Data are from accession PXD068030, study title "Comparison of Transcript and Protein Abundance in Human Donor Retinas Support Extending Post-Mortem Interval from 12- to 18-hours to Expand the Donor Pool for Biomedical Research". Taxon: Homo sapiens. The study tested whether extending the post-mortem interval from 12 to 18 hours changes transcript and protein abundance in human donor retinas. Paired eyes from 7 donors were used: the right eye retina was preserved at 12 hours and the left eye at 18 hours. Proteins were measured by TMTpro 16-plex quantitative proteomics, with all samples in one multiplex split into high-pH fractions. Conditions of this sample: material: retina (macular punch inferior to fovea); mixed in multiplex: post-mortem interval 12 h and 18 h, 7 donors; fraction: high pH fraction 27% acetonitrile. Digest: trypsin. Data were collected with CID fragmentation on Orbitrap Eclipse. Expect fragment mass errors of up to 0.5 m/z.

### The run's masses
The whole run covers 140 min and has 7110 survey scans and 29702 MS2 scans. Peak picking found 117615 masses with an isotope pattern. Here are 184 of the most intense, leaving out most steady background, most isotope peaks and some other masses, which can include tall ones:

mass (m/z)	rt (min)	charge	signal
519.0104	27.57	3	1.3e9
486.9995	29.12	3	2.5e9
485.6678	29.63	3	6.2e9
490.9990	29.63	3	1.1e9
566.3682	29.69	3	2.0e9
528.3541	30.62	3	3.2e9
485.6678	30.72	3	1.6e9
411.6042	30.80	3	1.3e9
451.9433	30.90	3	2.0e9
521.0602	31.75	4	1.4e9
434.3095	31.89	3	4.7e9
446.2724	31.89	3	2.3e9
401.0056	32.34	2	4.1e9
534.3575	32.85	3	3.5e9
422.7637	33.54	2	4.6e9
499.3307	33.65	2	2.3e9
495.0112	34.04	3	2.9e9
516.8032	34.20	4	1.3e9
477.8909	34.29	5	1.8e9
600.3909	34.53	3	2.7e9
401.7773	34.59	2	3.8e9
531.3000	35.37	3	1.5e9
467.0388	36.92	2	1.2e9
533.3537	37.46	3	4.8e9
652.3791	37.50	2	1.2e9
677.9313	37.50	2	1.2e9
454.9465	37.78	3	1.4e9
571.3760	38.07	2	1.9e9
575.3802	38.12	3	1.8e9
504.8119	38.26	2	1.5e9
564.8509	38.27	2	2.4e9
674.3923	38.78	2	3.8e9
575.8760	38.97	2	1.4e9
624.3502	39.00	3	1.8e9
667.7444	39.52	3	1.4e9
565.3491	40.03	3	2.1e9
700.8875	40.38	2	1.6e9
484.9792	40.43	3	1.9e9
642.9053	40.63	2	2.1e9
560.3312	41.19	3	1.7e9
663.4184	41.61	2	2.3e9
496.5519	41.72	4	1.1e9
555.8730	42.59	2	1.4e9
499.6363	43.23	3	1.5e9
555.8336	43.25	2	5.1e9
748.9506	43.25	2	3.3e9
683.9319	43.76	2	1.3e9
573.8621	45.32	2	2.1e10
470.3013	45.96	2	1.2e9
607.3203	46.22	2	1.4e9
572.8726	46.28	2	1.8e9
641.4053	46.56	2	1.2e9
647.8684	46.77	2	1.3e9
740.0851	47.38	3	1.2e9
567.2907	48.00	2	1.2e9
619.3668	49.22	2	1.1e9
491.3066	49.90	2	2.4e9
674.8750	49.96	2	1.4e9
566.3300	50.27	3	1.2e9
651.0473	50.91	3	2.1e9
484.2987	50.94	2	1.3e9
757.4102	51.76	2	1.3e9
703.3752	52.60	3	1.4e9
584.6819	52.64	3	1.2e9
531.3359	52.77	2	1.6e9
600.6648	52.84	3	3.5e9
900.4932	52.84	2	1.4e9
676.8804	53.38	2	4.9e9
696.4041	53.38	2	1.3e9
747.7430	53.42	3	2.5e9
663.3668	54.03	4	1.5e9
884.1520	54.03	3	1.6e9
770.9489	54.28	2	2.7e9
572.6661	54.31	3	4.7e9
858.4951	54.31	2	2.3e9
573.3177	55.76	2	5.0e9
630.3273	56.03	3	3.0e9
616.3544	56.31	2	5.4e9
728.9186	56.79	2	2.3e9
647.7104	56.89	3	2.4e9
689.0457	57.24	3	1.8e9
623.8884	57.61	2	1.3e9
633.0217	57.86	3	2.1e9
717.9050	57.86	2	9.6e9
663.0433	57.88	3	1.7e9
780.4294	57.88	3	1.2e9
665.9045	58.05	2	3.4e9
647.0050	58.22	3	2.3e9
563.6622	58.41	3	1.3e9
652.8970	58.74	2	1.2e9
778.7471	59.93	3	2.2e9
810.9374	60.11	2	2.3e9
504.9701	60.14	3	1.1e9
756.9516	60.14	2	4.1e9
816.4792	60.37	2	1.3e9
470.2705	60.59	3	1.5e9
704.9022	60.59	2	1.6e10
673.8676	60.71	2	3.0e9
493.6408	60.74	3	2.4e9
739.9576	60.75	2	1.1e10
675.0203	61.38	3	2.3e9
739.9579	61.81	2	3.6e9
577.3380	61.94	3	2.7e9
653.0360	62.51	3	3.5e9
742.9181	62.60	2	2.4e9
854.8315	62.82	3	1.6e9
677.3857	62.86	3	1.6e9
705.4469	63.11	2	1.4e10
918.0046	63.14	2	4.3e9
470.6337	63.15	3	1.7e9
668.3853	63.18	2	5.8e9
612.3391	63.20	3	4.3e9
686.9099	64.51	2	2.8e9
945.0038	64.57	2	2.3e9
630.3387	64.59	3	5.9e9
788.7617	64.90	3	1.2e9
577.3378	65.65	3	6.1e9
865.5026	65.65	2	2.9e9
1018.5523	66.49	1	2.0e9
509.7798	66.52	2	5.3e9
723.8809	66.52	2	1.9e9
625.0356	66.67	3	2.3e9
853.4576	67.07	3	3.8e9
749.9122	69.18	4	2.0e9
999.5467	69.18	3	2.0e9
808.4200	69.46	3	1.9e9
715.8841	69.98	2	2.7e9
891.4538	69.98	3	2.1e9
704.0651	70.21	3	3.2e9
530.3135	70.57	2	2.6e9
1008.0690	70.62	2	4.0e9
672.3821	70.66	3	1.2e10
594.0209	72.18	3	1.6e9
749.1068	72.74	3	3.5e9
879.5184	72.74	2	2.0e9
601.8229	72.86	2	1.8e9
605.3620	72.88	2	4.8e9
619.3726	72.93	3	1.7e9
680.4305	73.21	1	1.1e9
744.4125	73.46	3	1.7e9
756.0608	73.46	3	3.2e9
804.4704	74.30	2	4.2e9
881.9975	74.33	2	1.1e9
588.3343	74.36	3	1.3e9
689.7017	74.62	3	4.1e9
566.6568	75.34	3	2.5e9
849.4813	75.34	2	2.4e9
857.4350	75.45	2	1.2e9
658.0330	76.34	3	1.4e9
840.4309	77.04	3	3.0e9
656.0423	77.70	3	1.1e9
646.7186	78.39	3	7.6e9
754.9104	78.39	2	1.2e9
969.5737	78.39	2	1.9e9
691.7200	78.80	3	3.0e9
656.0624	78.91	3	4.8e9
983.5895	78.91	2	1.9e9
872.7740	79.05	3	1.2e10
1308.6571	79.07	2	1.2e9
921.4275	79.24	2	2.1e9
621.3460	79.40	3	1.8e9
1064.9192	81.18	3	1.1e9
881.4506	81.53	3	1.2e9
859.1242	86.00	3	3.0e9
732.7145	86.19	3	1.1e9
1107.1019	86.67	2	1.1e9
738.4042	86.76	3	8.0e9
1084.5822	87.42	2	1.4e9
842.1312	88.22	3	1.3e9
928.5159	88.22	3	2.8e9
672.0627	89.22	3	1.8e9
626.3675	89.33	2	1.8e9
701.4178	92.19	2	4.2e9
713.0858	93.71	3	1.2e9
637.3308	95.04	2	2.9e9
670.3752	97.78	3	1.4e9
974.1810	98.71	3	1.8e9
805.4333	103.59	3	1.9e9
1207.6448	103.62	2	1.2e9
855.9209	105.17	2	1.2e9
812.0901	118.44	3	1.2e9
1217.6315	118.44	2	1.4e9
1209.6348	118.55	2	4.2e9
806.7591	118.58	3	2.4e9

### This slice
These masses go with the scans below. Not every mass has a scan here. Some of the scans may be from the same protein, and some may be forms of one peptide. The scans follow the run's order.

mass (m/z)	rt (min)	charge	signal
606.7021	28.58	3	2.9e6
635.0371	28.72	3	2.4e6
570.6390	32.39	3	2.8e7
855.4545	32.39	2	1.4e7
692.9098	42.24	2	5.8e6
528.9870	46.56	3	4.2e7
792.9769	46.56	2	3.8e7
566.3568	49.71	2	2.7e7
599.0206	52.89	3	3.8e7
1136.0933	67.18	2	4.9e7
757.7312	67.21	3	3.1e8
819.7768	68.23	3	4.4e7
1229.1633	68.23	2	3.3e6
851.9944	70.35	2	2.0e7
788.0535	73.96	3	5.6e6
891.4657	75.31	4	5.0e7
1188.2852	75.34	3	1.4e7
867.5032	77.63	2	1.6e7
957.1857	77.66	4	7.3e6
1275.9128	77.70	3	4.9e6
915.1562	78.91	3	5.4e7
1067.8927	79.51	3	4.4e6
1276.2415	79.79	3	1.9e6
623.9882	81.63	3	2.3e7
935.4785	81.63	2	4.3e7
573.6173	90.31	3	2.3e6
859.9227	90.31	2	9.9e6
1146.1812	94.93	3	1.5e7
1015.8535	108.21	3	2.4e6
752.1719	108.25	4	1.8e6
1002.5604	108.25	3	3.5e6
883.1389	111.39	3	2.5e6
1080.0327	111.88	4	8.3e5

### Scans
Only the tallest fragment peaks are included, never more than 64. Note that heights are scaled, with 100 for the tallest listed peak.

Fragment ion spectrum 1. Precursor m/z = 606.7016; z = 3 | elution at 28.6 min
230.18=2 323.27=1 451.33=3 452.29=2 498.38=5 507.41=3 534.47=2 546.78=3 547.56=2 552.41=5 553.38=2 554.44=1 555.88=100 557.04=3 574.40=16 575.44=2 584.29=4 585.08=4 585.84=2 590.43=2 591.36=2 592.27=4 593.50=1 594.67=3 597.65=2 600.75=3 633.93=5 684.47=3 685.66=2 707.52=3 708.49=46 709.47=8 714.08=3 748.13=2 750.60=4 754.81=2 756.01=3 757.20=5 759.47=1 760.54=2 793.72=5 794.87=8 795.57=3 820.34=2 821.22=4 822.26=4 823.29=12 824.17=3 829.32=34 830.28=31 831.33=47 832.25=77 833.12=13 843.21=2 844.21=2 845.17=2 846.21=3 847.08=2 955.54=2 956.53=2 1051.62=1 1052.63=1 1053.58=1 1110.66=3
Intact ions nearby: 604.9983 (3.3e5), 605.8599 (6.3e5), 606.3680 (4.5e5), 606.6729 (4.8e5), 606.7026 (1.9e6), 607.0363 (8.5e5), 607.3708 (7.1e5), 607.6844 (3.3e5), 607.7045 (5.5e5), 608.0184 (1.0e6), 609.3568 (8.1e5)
What each peak is:
451.33 y1 +K(+304.21)
552.41 y2 +T
708.49 y4 +GV
823.29 y5 +D
714.08 y8++ +GNK(+304.21)
498.38 b4++
1110.66 b5 +D
555.88 b5++
584.29 b6++ +G
633.93 b7++ +V
684.47 b8++ +T
553.38 y2 isotope
709.47 y4 isotope
824.17 y5 isotope
Proposed sequence: (+304.21)-SGNK(+304.21)DGVTK(+304.21)
Probability correct: 0.99

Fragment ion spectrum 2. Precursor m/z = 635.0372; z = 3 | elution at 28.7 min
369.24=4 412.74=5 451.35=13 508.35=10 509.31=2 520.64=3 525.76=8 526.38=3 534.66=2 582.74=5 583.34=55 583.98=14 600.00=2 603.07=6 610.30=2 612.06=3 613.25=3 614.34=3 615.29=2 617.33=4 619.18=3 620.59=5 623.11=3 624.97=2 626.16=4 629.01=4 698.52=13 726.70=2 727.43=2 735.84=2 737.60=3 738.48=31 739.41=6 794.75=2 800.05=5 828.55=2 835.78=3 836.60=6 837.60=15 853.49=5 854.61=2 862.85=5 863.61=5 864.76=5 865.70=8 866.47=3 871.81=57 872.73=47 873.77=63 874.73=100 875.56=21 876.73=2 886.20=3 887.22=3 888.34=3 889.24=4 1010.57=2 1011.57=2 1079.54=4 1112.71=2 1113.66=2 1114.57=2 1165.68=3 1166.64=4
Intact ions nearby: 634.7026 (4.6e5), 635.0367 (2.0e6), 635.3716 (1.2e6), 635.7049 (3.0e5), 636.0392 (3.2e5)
What each peak is:
451.35 y1 +K(+304.21)
508.35 y2 +G
738.48 y4 +TE
853.49 y5 +N(+0.98)
1079.54 y7 +PE
1166.64 y8 +S
583.98 y8++
737.60 b1 +(+304.21)-K(+304.21)
1165.68 b5
583.34 b5++
698.52 b7++ +TE
509.31 y2 isotope
739.41 y4 isotope
854.61 y5 isotope
Proposed sequence: (+304.21)-K(+304.21)SPEN(+0.98)TEGK(+304.21)
Probability correct: 0.98

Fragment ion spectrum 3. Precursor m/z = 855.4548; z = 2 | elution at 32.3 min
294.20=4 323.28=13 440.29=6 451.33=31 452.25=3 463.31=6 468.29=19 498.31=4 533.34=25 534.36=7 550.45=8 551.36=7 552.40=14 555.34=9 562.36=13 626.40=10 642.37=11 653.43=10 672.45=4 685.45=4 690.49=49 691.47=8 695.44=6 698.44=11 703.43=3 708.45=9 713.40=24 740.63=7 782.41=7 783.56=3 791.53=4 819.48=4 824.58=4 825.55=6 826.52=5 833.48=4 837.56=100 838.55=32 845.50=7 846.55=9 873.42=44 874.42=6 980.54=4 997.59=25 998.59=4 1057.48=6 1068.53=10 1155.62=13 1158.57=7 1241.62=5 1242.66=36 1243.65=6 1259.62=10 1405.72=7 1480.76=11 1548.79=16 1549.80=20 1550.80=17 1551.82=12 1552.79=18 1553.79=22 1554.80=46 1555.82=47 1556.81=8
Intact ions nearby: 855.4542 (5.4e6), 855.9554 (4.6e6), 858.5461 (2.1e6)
What each peak is:
451.33 y1 +K(+304.21)
552.40 y2 +T
653.43 y3 +T
740.63 y4 +S
837.56 y5 +P
997.59 y6 +C(+57.02)
1068.53 y7 +A
1155.62 y8 +S
1242.66 y9 +S
468.29 b1 +(+304.21)-Y
555.34 b2 +S
642.37 b3 +S
713.40 b4 +A
873.42 b5 +C(+57.02)
1057.48 b7 +PS
1158.57 b8 +T
1259.62 b9 +T
819.48 y5-H2O
980.54 y6-NH3
695.44 b4-H2O
1241.62 b9-H2O
440.29 a1
685.45 a4
845.50 a5
846.55 prec-H2O++
452.25 y1 isotope
838.55 y5 isotope
874.42 b5 isotope
998.59 y6 isotope
1243.65 y9 isotope
Proposed sequence: (+304.21)-YSSAC(+57.02)PSTTK(+304.21)
Probability correct: 0.99

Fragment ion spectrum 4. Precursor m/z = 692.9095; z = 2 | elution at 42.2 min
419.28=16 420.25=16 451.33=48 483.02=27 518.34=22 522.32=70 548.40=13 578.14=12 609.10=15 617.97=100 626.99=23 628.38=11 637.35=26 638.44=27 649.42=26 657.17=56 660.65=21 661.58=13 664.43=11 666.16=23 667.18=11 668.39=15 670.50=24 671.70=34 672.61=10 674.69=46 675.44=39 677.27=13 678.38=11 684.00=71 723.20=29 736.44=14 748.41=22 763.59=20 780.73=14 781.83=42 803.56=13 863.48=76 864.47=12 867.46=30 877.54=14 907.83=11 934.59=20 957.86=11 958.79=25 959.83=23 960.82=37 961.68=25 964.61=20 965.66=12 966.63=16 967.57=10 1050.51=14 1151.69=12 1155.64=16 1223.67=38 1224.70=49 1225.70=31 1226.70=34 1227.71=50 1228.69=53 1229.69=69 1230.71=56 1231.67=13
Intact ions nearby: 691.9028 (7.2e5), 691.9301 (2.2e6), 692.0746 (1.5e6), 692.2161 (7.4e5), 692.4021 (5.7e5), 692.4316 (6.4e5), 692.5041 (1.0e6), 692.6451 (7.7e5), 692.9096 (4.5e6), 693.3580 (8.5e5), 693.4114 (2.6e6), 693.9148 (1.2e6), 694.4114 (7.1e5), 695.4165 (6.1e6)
What each peak is:
451.33 y1 +K(+304.21)
522.32 y2 +A
637.35 y3 +D
736.44 y4 +V
867.46 y5 +M
966.63 y6 +V
419.28 b1 +(+304.21)-N
518.34 b2 +V
649.42 b3 +M
748.41 b4 +V
863.48 b5 +D
934.59 b6 +A
684.00 prec-H2O++
864.47 b5 isotope
967.57 y6 isotope
Proposed sequence: (+304.21)-NVMVDAK(+304.21)
Probability correct: 0.99

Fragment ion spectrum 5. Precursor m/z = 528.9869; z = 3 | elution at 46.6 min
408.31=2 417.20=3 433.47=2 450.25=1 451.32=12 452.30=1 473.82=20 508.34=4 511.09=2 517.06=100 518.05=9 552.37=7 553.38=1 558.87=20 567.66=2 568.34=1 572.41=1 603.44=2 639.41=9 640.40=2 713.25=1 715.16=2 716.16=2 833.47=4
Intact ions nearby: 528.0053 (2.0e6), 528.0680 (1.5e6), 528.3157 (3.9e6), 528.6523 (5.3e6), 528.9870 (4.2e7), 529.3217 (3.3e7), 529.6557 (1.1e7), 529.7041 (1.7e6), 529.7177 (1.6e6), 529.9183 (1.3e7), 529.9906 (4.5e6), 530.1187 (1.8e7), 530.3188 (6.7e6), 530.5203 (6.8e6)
What each peak is:
451.32 y1 +K(+304.21)
552.37 y2 +T
639.41 y3 +S
833.47 b6
417.20 b6++
473.82 b7++ +I
517.06 b8++ +S
408.31 b6-H2O++
508.34 b8-H2O++
558.87 b9-H2O++
452.30 y1 isotope
553.38 y2 isotope
640.40 y3 isotope
Proposed sequence: (+304.21)-AALESGISTK(+304.21)
Probability correct: 0.90

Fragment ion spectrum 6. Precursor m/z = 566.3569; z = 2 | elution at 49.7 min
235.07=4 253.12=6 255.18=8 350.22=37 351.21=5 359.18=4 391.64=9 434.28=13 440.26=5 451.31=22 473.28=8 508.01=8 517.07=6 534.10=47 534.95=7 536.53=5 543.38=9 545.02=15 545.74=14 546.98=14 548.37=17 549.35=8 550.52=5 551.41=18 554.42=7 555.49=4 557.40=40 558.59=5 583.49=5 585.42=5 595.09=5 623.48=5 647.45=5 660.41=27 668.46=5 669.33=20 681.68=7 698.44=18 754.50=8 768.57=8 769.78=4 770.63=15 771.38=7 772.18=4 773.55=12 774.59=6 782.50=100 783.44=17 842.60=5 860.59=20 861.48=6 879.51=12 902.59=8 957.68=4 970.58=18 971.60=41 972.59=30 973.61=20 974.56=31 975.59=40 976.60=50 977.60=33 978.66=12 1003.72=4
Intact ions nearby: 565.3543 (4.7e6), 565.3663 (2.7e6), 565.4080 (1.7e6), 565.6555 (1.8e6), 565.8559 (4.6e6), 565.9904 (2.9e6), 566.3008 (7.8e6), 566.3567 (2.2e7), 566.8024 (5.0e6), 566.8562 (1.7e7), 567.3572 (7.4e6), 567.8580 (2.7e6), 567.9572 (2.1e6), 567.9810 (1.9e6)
What each peak is:
359.18 y3 +SPR
585.42 y5 +IL
698.44 y6 +L
350.22 y6++
434.28 b1 +(+304.21)-E
660.41 b3 +LI
773.55 b4 +L
860.59 b5 +S
957.68 b6 +P
255.18 y2-NH3
842.60 b5-H2O
557.40 prec-H2O++
774.59 b4 isotope
861.48 b5 isotope
Proposed sequence: (+304.21)-ELILSPR
Probability correct: 0.98

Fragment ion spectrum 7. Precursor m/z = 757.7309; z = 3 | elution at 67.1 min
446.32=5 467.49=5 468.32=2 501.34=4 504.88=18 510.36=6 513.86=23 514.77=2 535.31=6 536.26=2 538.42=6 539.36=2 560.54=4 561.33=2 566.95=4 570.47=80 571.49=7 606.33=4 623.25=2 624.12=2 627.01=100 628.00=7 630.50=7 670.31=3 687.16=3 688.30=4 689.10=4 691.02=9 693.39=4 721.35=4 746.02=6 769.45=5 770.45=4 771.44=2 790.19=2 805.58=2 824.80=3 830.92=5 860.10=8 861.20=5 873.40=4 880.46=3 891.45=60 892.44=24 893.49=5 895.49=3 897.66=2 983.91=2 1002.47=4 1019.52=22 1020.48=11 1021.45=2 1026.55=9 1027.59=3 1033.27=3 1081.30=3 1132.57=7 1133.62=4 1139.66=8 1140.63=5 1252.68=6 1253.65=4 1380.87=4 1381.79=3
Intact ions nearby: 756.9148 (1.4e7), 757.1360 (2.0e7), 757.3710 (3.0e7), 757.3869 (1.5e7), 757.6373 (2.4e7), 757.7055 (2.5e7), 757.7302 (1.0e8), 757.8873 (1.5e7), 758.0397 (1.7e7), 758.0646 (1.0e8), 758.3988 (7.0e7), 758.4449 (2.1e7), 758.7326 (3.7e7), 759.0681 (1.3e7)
What each peak is:
535.31 y5
606.33 y6 +A
891.45 y9 +PTS
446.32 y9++
1019.52 y10 +Q
510.36 y10++
1132.57 y11 +I
566.95 y11++
1026.55 b7
513.86 b7++
1139.66 b8 +L
570.47 b8++
1252.68 b9 +I
627.01 b9++
1380.87 b10 +Q
691.02 b10++
873.40 y9-H2O
895.49 b6-H2O
536.26 y5 isotope
892.44 y9 isotope
1020.48 y10 isotope
1027.59 b7 isotope
1133.62 y11 isotope
1140.63 b8 isotope
1253.65 b9 isotope
1381.79 b10 isotope
Proposed sequence: (+304.21)-ATFSDSLLIQPTSAGSTDR
Probability correct: 0.99

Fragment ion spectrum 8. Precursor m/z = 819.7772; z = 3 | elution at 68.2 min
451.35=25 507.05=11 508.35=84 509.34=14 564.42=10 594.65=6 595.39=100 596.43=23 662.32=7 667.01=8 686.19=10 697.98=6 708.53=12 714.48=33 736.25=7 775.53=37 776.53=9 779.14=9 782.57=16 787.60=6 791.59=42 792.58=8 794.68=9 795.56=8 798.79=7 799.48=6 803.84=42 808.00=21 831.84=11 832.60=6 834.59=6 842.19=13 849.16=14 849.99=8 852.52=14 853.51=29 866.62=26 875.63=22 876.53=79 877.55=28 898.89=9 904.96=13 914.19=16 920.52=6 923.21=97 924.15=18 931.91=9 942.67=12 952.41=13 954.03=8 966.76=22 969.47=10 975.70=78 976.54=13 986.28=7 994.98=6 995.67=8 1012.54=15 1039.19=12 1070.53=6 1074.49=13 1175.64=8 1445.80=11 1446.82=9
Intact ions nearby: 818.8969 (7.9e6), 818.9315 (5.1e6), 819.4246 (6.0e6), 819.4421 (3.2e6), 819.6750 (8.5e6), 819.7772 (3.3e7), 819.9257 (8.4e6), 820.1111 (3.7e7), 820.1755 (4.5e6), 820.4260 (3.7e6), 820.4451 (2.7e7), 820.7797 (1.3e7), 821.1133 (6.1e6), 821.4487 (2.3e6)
What each peak is:
451.35 y1 +K(+304.21)
508.35 y2 +G
595.39 y3 +S
708.53 y4 +L
852.52 y6 +GS
1012.54 y7 +C(+57.02)
507.05 y7++
686.19 y11++
791.59 y13++ +PN
842.19 y14++ +T
898.89 y15++ +L
662.32 b3 +(+304.21)-DLE
775.53 b4 +L
876.53 b5 +T
667.01 b10++
1445.80 b11 +L
803.84 b12++ +C(+57.02)
831.84 b13++ +G
875.63 b14++ +S
931.91 b15++ +L
975.70 b16++ +S
834.59 y6-H2O
782.57 y13-H2O++
954.03 y16-H2O++
1070.53 b7-NH3
714.48 b11-H2O++
866.62 b14-H2O++
923.21 b15-H2O++
966.76 b16-H2O++
994.98 b17-H2O++
509.34 y2 isotope
596.43 y3 isotope
776.53 b4 isotope
877.55 b5 isotope
1446.82 b11 isotope
Proposed sequence: (+304.21)-DLELTPNSGTLC(+57.02)GSLSGK(+304.21)
Probability correct: 0.99

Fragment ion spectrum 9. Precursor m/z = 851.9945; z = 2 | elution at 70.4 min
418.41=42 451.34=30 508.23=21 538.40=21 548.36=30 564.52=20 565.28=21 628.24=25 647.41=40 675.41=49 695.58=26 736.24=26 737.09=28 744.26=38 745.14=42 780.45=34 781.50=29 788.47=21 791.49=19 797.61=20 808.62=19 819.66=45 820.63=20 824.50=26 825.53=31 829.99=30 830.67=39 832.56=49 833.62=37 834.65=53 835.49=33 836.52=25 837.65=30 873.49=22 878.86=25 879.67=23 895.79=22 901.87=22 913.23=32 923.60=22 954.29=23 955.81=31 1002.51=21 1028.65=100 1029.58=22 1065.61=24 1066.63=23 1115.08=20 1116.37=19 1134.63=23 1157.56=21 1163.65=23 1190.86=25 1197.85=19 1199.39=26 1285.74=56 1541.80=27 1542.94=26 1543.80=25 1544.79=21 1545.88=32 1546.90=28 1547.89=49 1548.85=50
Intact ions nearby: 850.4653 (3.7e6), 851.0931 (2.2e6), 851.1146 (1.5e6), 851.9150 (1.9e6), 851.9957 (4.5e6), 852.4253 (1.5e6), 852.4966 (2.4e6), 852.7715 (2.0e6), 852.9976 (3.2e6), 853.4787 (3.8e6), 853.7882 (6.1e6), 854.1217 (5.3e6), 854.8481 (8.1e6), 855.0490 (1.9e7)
What each peak is:
1028.65 y9
1157.56 y10 +E
1285.74 y11 +Q
418.41 b1 +(+304.21)-I
675.41 b3 +QE
1134.63 b7
647.41 a3
1029.58 y9 isotope
Proposed sequence: (+304.21)-IQEPNTFPAILR
Probability correct: 0.45
Runners-up: anything else - 0.55

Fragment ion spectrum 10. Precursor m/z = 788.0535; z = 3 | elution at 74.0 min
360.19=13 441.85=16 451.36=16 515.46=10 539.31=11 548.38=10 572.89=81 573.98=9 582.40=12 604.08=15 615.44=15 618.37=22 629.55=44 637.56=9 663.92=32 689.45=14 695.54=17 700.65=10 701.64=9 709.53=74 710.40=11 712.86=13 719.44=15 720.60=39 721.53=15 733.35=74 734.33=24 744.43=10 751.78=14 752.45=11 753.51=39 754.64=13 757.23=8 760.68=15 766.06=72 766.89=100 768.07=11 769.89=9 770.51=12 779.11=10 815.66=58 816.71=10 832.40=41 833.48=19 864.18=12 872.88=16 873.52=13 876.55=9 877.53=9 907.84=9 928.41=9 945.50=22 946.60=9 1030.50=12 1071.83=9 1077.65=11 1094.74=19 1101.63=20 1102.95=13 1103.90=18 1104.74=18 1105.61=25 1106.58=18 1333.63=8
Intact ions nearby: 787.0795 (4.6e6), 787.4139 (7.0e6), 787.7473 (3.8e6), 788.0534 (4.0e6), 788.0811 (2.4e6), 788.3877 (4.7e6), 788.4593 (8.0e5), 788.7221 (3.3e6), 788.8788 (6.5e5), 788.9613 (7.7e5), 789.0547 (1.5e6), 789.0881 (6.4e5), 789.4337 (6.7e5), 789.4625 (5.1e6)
What each peak is:
618.37 y5
733.35 y6 +N(+0.98)
832.40 y7 +V
945.50 y8 +L
1105.61 y9 +C(+57.02)
1333.63 y11 +DL
582.40 b3 +(+304.21)-GYG
719.44 b4 +H
360.19 b4++
441.85 b5++ +Y
515.46 b6++ +F
572.89 b7++ +D
629.55 b8++ +L
709.53 b9++ +C(+57.02)
766.06 b10++ +L
815.66 b11++ +V
872.88 b12++ +N(+0.98)
1094.74 b16++
734.33 y6 isotope
833.48 y7 isotope
946.60 y8 isotope
1106.58 y9 isotope
Proposed sequence: (+304.21)-GYGHYFDLC(+57.02)LVN(+0.98)SNLER
Probability correct: 0.95

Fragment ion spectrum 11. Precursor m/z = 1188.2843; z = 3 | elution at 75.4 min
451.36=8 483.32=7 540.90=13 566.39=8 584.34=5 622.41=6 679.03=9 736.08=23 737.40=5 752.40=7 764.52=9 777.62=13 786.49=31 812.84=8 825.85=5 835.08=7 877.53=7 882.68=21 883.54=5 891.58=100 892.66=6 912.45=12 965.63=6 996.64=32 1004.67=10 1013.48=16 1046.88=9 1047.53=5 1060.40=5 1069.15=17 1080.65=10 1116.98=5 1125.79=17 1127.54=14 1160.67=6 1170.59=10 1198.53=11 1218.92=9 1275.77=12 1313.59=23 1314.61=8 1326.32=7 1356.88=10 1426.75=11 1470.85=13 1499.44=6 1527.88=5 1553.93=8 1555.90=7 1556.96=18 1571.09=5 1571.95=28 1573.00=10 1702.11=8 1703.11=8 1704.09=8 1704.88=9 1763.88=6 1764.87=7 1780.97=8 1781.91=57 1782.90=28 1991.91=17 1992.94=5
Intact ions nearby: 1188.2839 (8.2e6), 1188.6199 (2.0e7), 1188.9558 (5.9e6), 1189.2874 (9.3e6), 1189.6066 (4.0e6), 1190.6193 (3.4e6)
What each peak is:
451.36 y1 +K(+304.21)
566.39 y2 +D
752.40 y4 +GE
912.45 y5 +C(+57.02)
1013.48 y6 +T
1127.54 y7 +N
1198.53 y8 +A
1313.59 y9 +D
1426.75 y10 +I
1555.90 y11 +E
1781.91 y13 +PE
1991.91 y15 +PL
996.64 y15++
1046.88 y16++ +T
1160.67 y18++ +LN
737.40 b1 +(+304.21)-K(+304.21)
965.63 b3 +LD
483.32 b3++
1080.65 b4 +D
540.90 b4++
622.41 b5++ +Y
1356.88 b6 +L
679.03 b6++
1470.85 b7 +N
736.08 b7++
1571.95 b8 +T
786.49 b8++
835.08 b9++ +P
1004.67 b12++ +LPE
1069.15 b13++ +E
1125.79 b14++ +I
1218.92 b16++ +DA
1275.77 b17++ +N
1326.32 b18++ +T
1499.44 b21++ +C(+57.02)GE
1556.96 b22++ +D
1553.93 b8-H2O
882.68 y13-H2O++ or b10-H2O++
891.58 y13++ or b10++
1314.61 y9 isotope
1573.00 b8 isotope
1782.90 y13 isotope
1992.94 y15 isotope
Proposed sequence: (+304.21)-K(+304.21)LDDYLNTPLPEEIDANTC(+57.02)GEDK(+304.21)
Probability correct: 0.99

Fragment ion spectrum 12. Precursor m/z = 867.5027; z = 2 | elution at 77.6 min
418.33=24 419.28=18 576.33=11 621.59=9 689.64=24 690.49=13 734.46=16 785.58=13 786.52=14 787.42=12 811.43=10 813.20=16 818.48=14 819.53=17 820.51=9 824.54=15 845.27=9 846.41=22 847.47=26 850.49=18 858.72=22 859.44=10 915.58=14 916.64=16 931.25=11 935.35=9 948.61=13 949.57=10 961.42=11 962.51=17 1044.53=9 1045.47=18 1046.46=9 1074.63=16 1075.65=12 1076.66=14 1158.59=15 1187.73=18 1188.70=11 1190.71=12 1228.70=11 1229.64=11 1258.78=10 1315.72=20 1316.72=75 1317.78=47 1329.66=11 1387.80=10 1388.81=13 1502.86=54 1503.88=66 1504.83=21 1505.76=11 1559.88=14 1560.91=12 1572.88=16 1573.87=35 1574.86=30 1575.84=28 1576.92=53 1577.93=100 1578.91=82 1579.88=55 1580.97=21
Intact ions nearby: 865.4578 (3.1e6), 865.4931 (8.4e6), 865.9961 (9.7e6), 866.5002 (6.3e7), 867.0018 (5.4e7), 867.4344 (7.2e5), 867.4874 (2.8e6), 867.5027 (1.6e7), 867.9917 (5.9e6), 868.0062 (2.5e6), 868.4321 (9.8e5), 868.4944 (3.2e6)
What each peak is:
859.44 y7
1074.63 y9 +QS
1187.73 y10 +L
1316.72 y11 +E
418.33 b1 +(+304.21)-L
1559.88 b11
847.47 a5
858.72 prec-H2O++
1075.65 y9 isotope
1560.91 b11 isotope
Proposed sequence: (+304.21)-LELQSLLSEELR
Probability correct: 0.90

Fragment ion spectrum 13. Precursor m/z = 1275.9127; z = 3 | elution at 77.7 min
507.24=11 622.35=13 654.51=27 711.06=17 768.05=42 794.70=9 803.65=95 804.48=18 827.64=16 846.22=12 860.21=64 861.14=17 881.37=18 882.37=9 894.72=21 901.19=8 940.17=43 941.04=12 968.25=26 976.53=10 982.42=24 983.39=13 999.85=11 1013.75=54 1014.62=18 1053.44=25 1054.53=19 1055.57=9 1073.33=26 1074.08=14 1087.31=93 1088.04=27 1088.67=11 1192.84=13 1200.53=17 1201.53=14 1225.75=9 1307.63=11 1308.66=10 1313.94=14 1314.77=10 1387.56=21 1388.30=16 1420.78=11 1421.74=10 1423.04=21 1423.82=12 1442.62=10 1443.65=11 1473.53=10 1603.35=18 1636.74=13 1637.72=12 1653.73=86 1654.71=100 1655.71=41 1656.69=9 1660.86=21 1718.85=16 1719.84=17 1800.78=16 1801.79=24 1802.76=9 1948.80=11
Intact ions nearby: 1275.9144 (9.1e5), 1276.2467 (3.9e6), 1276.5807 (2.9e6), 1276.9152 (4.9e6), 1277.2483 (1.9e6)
What each peak is:
507.24 y4
622.35 y5 +D
881.37 y8 +GSD
982.42 y9 +T
1053.44 y10 +A
1200.53 y11 +F
1442.62 y14 +GNA
1653.73 y16 +PN
827.64 y16++
1800.78 y17 +F
901.19 y17++
976.53 b6
1307.63 b9 +ESD
654.51 b9++
1420.78 b10 +I
711.06 b10++
768.05 b11++ +N
803.65 b12++ +A
1718.85 b13 +I
860.21 b13++
940.17 b14++ +C(+57.02)
1013.75 b15++ +F
1087.31 b16++ +F
1192.84 b18++ +PN
1313.94 b21++ +GNA
1387.56 b22++ +F
1423.04 b23++ +A
1473.53 b24++ +T
882.37 y8 isotope
983.39 y9 isotope
1201.53 y11 isotope
1308.66 b9 isotope
1421.74 b10 isotope
1443.65 y14 isotope
1654.71 y16 isotope
1719.84 b13 isotope
Proposed sequence: (+304.21)-QTFTGHESDINAIC(+57.02)FFPNGNAFATGSDDATC(+57.02)R
Probability correct: 0.99

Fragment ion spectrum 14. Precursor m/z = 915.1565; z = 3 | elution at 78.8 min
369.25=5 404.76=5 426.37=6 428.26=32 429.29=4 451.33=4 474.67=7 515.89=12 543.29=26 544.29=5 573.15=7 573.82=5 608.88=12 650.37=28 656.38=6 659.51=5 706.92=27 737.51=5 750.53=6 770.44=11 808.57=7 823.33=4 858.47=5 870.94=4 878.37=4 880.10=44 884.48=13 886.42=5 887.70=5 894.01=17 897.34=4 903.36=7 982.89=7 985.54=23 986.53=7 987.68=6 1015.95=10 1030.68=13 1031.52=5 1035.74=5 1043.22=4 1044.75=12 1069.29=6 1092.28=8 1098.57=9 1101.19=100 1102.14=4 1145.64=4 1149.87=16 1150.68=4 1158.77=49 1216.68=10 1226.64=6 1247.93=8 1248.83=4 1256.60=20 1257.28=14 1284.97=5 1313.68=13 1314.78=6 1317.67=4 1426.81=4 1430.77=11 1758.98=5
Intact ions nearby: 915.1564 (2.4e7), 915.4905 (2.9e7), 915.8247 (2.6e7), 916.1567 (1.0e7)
What each peak is:
428.26 y4
543.29 y5 +D
656.38 y6 +I
770.44 y7 +N
884.48 y8 +N
985.54 y9 +T
1098.57 y10 +I
1226.64 y11 +Q
1313.68 y12 +S
1426.81 y13 +L
737.51 b1 +(+304.21)-K(+304.21)
369.25 b1++
808.57 b2 +A
404.76 b2++
1030.68 b4 +C(+47.98)A
515.89 b4++
1145.64 b5 +D
1216.68 b6 +A
608.88 b6++
1317.67 b7 +T
659.51 b7++
1430.77 b8 +L
1758.98 b11 +SQI
880.10 b11++
1044.75 b14++ +TNN
1101.19 b15++ +I
1158.77 b16++ +D
1256.60 b18++ +PV
650.37 b7-H2O++
706.92 b8-H2O++
1035.74 b14-H2O++
1092.28 b15-H2O++
1149.87 b16-H2O++
1247.93 b18-H2O++
429.29 y4 isotope
544.29 y5 isotope
986.53 y9 isotope
1031.52 b4 isotope
1314.78 y12 isotope
Proposed sequence: (+304.21)-K(+304.21)AC(+47.98)ADATLSQITNNIDPVGR
Probability correct: 0.85
Runners-up: anything else - 0.15

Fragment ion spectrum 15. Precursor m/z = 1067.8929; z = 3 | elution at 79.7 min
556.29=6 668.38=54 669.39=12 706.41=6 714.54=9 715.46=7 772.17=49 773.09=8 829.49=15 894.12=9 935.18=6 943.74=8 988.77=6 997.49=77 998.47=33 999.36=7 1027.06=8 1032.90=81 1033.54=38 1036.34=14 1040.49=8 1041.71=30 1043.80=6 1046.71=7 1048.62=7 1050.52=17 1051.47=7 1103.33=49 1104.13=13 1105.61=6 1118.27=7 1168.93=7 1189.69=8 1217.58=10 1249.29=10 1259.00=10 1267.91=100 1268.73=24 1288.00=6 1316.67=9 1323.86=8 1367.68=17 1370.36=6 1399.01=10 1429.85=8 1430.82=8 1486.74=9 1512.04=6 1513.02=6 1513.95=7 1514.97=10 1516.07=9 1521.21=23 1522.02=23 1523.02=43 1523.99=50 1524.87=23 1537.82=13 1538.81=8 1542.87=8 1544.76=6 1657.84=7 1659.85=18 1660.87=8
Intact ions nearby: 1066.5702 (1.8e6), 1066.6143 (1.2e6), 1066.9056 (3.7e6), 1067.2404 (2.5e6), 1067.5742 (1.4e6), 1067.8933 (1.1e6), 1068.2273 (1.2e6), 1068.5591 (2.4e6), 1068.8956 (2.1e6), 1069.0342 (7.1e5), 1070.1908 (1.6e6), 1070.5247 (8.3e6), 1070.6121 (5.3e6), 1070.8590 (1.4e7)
What each peak is:
556.29 y4
997.49 y8
1429.85 y9 +K(+304.21)
1542.87 y10 +L
772.17 y10++
1657.84 y11 +D
829.49 y11++
894.12 y12++ +E
943.74 y13++ +V
1118.27 y16++ +SYV
1168.93 y17++ +T
1267.91 y19++ +PT
1399.01 y21++ +FD
668.38 b3 +(+304.21)-TFD
1217.58 b8
1316.67 b9 +V
1544.76 b11 +VE
1659.85 b12 +D
1103.33 b14++ +LK(+304.21)
1323.86 b18++
1189.69 a8
669.39 b3 isotope
998.47 y8 isotope
1430.82 y9 isotope
1660.87 b12 isotope
Proposed sequence: (+304.21)-TFDPTTSYVVEDLK(+304.21)PNTEYAFR
Probability correct: 0.99

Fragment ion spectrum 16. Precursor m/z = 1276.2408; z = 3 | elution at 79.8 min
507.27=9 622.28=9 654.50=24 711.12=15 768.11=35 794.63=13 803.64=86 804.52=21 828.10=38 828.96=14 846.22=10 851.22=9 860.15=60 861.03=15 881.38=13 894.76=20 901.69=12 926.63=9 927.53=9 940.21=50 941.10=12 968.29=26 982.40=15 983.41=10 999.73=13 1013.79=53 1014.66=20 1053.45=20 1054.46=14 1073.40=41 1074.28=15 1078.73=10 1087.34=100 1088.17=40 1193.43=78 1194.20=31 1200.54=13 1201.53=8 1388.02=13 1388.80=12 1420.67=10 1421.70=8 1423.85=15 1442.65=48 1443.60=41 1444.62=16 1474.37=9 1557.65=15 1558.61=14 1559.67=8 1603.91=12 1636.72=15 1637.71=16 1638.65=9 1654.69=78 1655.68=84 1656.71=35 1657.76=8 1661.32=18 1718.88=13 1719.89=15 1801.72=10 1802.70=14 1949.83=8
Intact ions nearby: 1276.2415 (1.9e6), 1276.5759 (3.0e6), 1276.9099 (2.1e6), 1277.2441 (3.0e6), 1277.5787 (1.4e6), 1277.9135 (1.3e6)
Relative to scan 13, this peptide measures about 0.98 Da heavier. Recurring here: that scan's y4, y5, y8, y9, y10, y11, y14 and y16++.
What each peak is:
507.27 y4
622.28 y5 +D
881.38 y8 +GSD
982.40 y9 +T
1053.45 y10 +A
1200.54 y11 +F
1442.65 y14 +GNA
1557.65 y15 +N(+0.98)
1654.69 y16 +P
828.10 y16++
1801.72 y17 +F
901.69 y17++
654.50 b9++
1420.67 b10 +I
711.12 b10++
768.11 b11++ +N
803.64 b12++ +A
1718.88 b13 +I
860.15 b13++
940.21 b14++ +C(+57.02)
1013.79 b15++ +F
1087.34 b16++ +F
1193.43 b18++ +PN(+0.98)
1388.02 b22++
1636.72 y16-H2O
983.41 y9 isotope
1054.46 y10 isotope
1201.53 y11 isotope
1421.70 b10 isotope
1443.60 y14 isotope
1558.61 y15 isotope
1637.71 y16-H2O isotope
1655.68 y16 isotope
1719.89 b13 isotope
Proposed sequence: (+304.21)-QTFTGHESDINAIC(+57.02)FFPN(+0.98)GNAFATGSDDATC(+57.02)R
Probability correct: 0.95

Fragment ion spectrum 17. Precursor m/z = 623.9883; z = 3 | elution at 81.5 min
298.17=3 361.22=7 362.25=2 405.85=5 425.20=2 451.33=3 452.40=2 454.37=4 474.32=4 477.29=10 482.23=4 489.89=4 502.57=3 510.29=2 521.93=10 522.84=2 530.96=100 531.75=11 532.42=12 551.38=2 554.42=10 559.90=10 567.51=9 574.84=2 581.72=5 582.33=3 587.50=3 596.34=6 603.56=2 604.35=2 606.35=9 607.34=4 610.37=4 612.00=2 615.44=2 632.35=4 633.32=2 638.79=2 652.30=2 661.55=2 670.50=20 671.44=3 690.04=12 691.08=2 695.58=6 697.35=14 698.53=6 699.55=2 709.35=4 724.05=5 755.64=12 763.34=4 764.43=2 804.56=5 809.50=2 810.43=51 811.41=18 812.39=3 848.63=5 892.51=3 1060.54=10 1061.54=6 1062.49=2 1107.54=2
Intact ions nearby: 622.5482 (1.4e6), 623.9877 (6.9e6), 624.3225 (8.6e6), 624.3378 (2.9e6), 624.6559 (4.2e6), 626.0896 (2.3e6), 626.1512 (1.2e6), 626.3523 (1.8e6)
What each peak is:
361.22 y2 +WR
474.32 y3 +L
632.35 y5 +TG
763.34 y6 +M
892.51 y7 +E
482.23 y8++ +A
1060.54 y9 +P
530.96 y9++
587.50 y10++ +I
582.33 b2 +(+304.21)-NY
697.35 b3 +D
810.43 b4 +I
489.89 b6++ +PA
1107.54 b7 +E
670.50 b9++ +MT
755.64 b11++ +GL
521.93 y9-H2O++
690.04 b10-H2O++
554.42 b7++ or a2
362.25 y2 isotope
698.53 b3 isotope
764.43 y6 isotope
811.41 b4 isotope
1061.54 y9 isotope
Proposed sequence: (+304.21)-NYDIPAEMTGLWR
Probability correct: 0.99

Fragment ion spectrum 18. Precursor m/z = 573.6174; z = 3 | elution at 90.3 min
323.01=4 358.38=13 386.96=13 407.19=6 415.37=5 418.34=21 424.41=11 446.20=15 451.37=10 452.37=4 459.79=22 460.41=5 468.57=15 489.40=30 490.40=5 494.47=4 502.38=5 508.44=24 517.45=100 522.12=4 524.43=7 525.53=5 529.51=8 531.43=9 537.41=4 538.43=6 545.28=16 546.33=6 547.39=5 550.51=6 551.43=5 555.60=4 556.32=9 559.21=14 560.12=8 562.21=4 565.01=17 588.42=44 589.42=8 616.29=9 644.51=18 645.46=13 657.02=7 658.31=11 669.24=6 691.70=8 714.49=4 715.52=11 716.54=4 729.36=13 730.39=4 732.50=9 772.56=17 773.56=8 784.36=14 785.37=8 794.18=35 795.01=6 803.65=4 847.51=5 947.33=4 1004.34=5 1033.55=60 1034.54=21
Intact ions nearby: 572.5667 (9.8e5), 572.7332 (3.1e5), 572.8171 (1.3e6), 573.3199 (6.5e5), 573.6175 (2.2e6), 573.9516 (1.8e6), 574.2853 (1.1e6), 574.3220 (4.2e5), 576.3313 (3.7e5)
What each peak is:
407.19 y3 +NC(+57.02)N
669.24 y5 +DF
784.36 y6 +D
947.33 y7 +Y
1004.34 y8 +G
418.34 b1 +(+304.21)-L
531.43 b2 +L
644.51 b3 +L
715.52 b4 +A
358.38 b4++
772.56 b5 +G
386.96 b5++
468.57 b6++ +Y
657.02 b9++ +DDF
794.18 b11++ +NC(+57.02)
716.54 b4 isotope
773.56 b5 isotope
785.37 y6 isotope
Proposed sequence: (+304.21)-LLLAGYDDFNC(+57.02)N
Probability correct: 0.90

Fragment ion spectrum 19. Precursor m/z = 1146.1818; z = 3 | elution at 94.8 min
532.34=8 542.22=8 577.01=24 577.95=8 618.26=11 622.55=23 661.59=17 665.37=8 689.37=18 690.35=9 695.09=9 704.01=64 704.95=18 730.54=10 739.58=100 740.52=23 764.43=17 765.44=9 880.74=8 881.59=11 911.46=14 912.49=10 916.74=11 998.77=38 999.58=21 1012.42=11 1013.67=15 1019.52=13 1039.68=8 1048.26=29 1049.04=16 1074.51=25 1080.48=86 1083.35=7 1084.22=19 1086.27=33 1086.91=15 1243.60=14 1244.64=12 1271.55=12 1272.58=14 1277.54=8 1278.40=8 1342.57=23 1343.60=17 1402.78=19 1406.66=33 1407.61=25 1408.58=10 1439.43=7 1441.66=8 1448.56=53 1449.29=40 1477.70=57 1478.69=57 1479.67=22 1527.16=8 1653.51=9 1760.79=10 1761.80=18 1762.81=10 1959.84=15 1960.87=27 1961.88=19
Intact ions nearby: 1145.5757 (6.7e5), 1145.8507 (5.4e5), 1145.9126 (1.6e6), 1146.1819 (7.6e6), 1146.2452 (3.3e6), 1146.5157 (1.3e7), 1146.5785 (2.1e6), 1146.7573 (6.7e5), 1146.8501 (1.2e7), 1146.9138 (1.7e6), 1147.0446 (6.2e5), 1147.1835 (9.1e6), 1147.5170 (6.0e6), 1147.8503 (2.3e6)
What each peak is:
542.22 y4
1271.55 y11
1342.57 y12 +A
1441.66 y13 +V
1959.84 y18
665.37 b3 +(+304.21)-SSW
764.43 b4 +V
911.46 b5 +M(+15.99)
1012.42 b6 +T
1243.60 b8 +C(+57.02)A
622.55 b8++
1406.66 b9 +Y
704.01 b9++
1477.70 b10 +A
739.58 b10++
916.74 b14++
998.77 b15++ +Y
1048.26 b16++ +V
1083.35 b17++ +A
1277.54 b21++
1448.56 b24++ +DNI
1074.51 b17-H2O++
1439.43 b24-H2O++
765.44 b4 isotope
912.49 b5 isotope
1244.64 b8 isotope
1343.60 y12 isotope
1407.61 b9 isotope
1478.69 b10 isotope
Proposed sequence: (+304.21)-SSWVM(+15.99)TC(+57.02)AYAPSGNYVAC(+57.02)GGLDNIC(+57.02)SIY
Probability correct: 0.90

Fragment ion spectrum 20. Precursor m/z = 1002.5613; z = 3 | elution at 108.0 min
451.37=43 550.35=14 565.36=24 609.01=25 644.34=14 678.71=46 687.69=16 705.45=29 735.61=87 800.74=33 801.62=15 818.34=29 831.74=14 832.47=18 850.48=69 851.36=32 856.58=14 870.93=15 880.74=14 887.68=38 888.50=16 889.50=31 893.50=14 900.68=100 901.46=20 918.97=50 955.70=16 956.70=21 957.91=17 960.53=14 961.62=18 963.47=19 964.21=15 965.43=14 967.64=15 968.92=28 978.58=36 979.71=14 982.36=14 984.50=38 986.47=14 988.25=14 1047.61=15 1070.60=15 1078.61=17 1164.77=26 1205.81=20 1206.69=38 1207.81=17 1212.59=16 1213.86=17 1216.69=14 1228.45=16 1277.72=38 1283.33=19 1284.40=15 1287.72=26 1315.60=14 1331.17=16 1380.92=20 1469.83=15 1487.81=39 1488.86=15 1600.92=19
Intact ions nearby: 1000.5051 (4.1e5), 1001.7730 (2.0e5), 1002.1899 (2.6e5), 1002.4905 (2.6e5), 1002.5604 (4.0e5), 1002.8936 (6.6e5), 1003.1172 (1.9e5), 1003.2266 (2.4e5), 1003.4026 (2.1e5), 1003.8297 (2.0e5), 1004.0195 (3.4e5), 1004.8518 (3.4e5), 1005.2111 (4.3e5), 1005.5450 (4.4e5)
What each peak is:
451.37 y1 +K(+304.21)
565.36 y2 +N
850.48 y5 +N(+0.98)GL
978.58 y6 +Q
1206.69 y8 +DL
1277.72 y9 +A
1315.60 y22++
705.45 b4
1216.69 b9
1287.72 b10 +A
1487.81 b12 +SI
1600.92 b13 +L
800.74 b13++
900.68 b15++ +QA
1078.61 b18++ +DLQ
1164.77 b20++ +N(+0.98)G
832.47 y5-H2O
960.53 y6-H2O
1469.83 b12-H2O
735.61 y4 or b12-H2O++
851.36 y5 isotope
979.71 y6 isotope
1488.86 b12 isotope
Proposed sequence: (+304.21)-ASELPVSEVASILQADLQN(+0.98)GLNK(+304.21)
Probability correct: 0.98

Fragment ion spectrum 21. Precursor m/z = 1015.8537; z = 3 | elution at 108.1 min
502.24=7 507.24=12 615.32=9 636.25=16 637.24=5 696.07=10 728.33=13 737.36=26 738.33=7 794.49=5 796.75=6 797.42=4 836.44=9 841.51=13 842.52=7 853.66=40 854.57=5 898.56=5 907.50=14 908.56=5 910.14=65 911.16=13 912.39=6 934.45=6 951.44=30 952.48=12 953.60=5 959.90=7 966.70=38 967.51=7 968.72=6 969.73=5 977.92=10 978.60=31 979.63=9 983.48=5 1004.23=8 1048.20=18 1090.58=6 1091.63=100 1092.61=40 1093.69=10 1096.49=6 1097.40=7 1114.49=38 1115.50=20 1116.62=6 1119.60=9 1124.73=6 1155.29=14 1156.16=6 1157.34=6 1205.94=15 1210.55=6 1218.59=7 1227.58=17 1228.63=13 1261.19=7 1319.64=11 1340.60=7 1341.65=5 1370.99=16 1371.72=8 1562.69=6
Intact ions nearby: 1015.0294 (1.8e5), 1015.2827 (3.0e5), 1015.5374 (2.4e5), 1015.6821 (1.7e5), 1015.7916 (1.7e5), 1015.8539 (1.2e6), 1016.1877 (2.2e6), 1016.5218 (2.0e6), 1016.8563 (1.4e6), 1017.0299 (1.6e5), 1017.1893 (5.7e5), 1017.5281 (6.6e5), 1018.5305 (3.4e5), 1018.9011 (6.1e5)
What each peak is:
507.24 y4
636.25 y5 +E
737.36 y6 +T
836.44 y7 +V
951.44 y8 +D
1114.49 y9 +Y
1227.58 y10 +L
1340.60 y11 +L
977.92 y17++
794.49 b5
907.50 b6 +L
978.60 b7 +A
1091.63 b8 +L
1319.64 b10 +PM
696.07 b11++ +A
853.66 b14++ +SDL
910.14 b15++ +L
966.70 b16++ +L
1048.20 b17++ +Y
1155.29 b19++ +DV
1205.94 b20++ +T
1370.99 b23++ +ENS
934.45 y8-NH3
1210.55 y10-NH3
1218.59 y22-H2O++
1261.19 b21-H2O++
637.24 y5 isotope
738.33 y6 isotope
908.56 b6 isotope
952.48 y8 isotope
979.63 b7 isotope
1092.61 b8 isotope
1115.50 y9 isotope
1228.63 y10 isotope
1341.65 y11 isotope
Proposed sequence: (+304.21)-GTETTLALPMASDLLLYDVTENSMR
Probability correct: 0.99

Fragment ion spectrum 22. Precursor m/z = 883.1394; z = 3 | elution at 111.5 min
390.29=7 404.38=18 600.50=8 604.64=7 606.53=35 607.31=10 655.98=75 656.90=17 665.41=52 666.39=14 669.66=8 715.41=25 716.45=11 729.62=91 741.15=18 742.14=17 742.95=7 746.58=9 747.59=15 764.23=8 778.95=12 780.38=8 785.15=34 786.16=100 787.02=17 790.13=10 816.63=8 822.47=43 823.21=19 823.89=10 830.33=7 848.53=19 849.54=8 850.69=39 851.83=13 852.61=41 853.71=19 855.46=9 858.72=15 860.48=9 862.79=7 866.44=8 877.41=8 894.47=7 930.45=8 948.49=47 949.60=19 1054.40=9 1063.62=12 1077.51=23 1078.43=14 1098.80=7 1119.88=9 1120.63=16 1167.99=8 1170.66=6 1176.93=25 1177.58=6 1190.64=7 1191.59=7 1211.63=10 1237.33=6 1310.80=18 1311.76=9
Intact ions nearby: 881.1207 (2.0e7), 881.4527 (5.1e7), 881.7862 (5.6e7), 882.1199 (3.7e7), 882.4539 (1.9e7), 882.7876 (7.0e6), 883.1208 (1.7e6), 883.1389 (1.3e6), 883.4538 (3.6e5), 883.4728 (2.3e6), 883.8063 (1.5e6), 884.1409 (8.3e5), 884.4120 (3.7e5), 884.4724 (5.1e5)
What each peak is:
665.41 y5
780.38 y6 +D
948.49 y8 +AP
1077.51 y9 +E
1190.64 y10 +I
669.66 y11++ +F
852.61 b5
1211.63 b8 +PYV
1310.80 b9 +V
655.98 b9++
729.62 b10++ +F
786.16 b11++ +I
850.69 b12++ +E
1237.33 b19++
860.48 y7-NH3
930.45 y8-H2O
606.53 b3 or b8++
666.39 y5 isotope
853.71 b5 isotope
1078.43 y9 isotope
1311.76 b9 isotope
Proposed sequence: (+304.21)-TAEFVPYVVFIEAPDFETLR
Probability correct: 0.99

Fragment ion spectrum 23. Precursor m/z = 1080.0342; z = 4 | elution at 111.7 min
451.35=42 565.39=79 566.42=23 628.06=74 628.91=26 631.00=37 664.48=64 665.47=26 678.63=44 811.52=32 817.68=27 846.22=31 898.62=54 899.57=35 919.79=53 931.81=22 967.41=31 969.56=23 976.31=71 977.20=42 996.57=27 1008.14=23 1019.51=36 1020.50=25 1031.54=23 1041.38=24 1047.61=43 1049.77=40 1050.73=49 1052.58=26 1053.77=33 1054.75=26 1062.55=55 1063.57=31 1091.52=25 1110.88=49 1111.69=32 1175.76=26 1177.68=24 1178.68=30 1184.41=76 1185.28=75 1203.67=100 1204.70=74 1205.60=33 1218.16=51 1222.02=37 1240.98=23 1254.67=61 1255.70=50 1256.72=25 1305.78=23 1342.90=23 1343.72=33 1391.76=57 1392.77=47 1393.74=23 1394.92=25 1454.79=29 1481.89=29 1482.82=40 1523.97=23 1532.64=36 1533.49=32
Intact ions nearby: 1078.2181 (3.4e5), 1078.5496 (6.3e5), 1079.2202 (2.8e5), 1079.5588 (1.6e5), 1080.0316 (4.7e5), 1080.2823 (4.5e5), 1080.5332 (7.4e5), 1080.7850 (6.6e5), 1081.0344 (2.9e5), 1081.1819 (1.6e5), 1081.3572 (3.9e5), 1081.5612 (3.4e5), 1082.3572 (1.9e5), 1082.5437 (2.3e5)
What each peak is:
451.35 y1 +K(+304.21)
565.39 y2 +N
664.48 y3 +V
811.52 y4 +F
898.62 y5 +S
969.56 y6 +A
1254.67 y9 +PTS
628.06 y9++
678.63 y10++ +T
817.68 y12++ +DY
931.81 y14++ +DL
1053.77 y16++ +DE
1110.88 y17++ +N
1184.41 y18++ +F
1240.98 y19++ +L
1019.51 b7
1203.67 b9 +AI
1391.76 b11 +GM
1049.77 b17++
1342.90 b22++
1481.89 b24++ +DY
1532.64 b25++ +T
1454.79 y23-H2O++
566.42 y2 isotope
665.47 y3 isotope
899.57 y5 isotope
1020.50 b7 isotope
1204.70 b9 isotope
1255.70 y9 isotope
1392.77 b11 isotope
Proposed sequence: (+304.21)-LGLNMGEAIGMSTEELFNDEDLDYTPTSASFVNK(+304.21)
Probability correct: 0.99

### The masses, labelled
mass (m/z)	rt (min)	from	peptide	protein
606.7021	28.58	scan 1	(+304.21)-SGNK(+304.21)DGVTK(+304.21)	MAP2
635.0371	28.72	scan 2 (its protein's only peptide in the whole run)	(+304.21)-K(+304.21)SPEN(+0.98)TEGK(+304.21)	HMGN3 (rests on one peptide)
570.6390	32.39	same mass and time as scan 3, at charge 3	(+304.21)-YSSAC(+57.02)PSTTK(+304.21)	MAP2
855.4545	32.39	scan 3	(+304.21)-YSSAC(+57.02)PSTTK(+304.21)	MAP2
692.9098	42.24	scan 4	(+304.21)-NVMVDAK(+304.21)	CADPS
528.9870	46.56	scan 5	(+304.21)-AALESGISTK(+304.21)	MPP2
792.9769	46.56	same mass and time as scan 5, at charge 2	(+304.21)-AALESGISTK(+304.21)	MPP2
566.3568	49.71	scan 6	(+304.21)-ELILSPR	STMN1
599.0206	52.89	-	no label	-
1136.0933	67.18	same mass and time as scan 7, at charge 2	(+304.21)-ATFSDSLLIQPTSAGSTDR	MAP2
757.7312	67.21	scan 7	(+304.21)-ATFSDSLLIQPTSAGSTDR	MAP2
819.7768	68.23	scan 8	(+304.21)-DLELTPNSGTLC(+57.02)GSLSGK(+304.21)	MPP2
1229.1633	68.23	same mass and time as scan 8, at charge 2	(+304.21)-DLELTPNSGTLC(+57.02)GSLSGK(+304.21)	MPP2
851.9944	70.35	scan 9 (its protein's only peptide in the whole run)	(+304.21)-IQEPNTFPAILR (only a guess)	GNS, if the peptide is right (rests on one peptide)
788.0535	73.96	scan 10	(+304.21)-GYGHYFDLC(+57.02)LVN(+0.98)SNLER	MPP2
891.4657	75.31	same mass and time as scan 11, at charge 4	(+304.21)-K(+304.21)LDDYLNTPLPEEIDANTC(+57.02)GEDK(+304.21)	CLIC5
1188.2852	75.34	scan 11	(+304.21)-K(+304.21)LDDYLNTPLPEEIDANTC(+57.02)GEDK(+304.21)	CLIC5
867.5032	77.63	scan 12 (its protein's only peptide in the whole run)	(+304.21)-LELQSLLSEELR	MCM9 (rests on one peptide)
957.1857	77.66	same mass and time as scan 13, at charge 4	(+304.21)-QTFTGHESDINAIC(+57.02)FFPNGNAFATGSDDATC(+57.02)R	GNB1
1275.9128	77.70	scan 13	(+304.21)-QTFTGHESDINAIC(+57.02)FFPNGNAFATGSDDATC(+57.02)R	GNB1
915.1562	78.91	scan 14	(+304.21)-K(+304.21)AC(+47.98)ADATLSQITNNIDPVGR	GNB1
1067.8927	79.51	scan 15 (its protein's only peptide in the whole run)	(+304.21)-TFDPTTSYVVEDLK(+304.21)PNTEYAFR	PTPRS (rests on one peptide)
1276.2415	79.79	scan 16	(+304.21)-QTFTGHESDINAIC(+57.02)FFPN(+0.98)GNAFATGSDDATC(+57.02)R	GNB1
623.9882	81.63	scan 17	(+304.21)-NYDIPAEMTGLWR	CLIC5
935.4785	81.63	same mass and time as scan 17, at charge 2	(+304.21)-NYDIPAEMTGLWR	CLIC5
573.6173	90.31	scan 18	(+304.21)-LLLAGYDDFNC(+57.02)N	GNB1 (or a close relative)
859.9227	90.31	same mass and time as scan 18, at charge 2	(+304.21)-LLLAGYDDFNC(+57.02)N	GNB1 (or a close relative)
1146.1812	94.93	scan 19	(+304.21)-SSWVM(+15.99)TC(+57.02)AYAPSGNYVAC(+57.02)GGLDNIC(+57.02)SIY	GNB1 (or a close relative)
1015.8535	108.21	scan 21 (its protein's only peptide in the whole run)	(+304.21)-GTETTLALPMASDLLLYDVTENSMR	COL14A1 (rests on one peptide)
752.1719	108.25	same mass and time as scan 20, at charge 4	(+304.21)-ASELPVSEVASILQADLQN(+0.98)GLNK(+304.21)	ATP2C1
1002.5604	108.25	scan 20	(+304.21)-ASELPVSEVASILQADLQN(+0.98)GLNK(+304.21)	ATP2C1
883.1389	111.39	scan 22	(+304.21)-TAEFVPYVVFIEAPDFETLR	MPP2
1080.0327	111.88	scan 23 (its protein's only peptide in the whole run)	(+304.21)-LGLNMGEAIGMSTEELFNDEDLDYTPTSASFVNK(+304.21)	BTAF1 (rests on one peptide)

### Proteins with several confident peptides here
- Scans 1, 3 and 7: 3 peptides of Isoform 4 of Microtubule-associated protein 2 (MAP2, P11137-4). These scans cover residues 191-200, 202-220 and 226-234 of its 559 residues.
- Scans 5, 8, 10 and 22: 4 peptides of MAGUK p55 subfamily member 2 (MPP2, Q14168). These scans cover residues 323-340, 482-501, 506-515 and 535-551 of its 576 residues.
- Scans 11 and 17: 2 peptides of Chloride intracellular channel protein 5 (CLIC5, Q9NZA1). These scans cover residues 306-328 and 363-375 of its 410 residues.
- Scans 13, 14, 16, 18 and 19: 4 peptides of Guanine nucleotide-binding protein G(I)/G(S)/G(T) subunit beta-1 (GNB1, P62873). These scans cover residues 23-42, 97-124, 220-251 and 284-295 of its 340 residues. 2 of the peptides could also come from a close relative.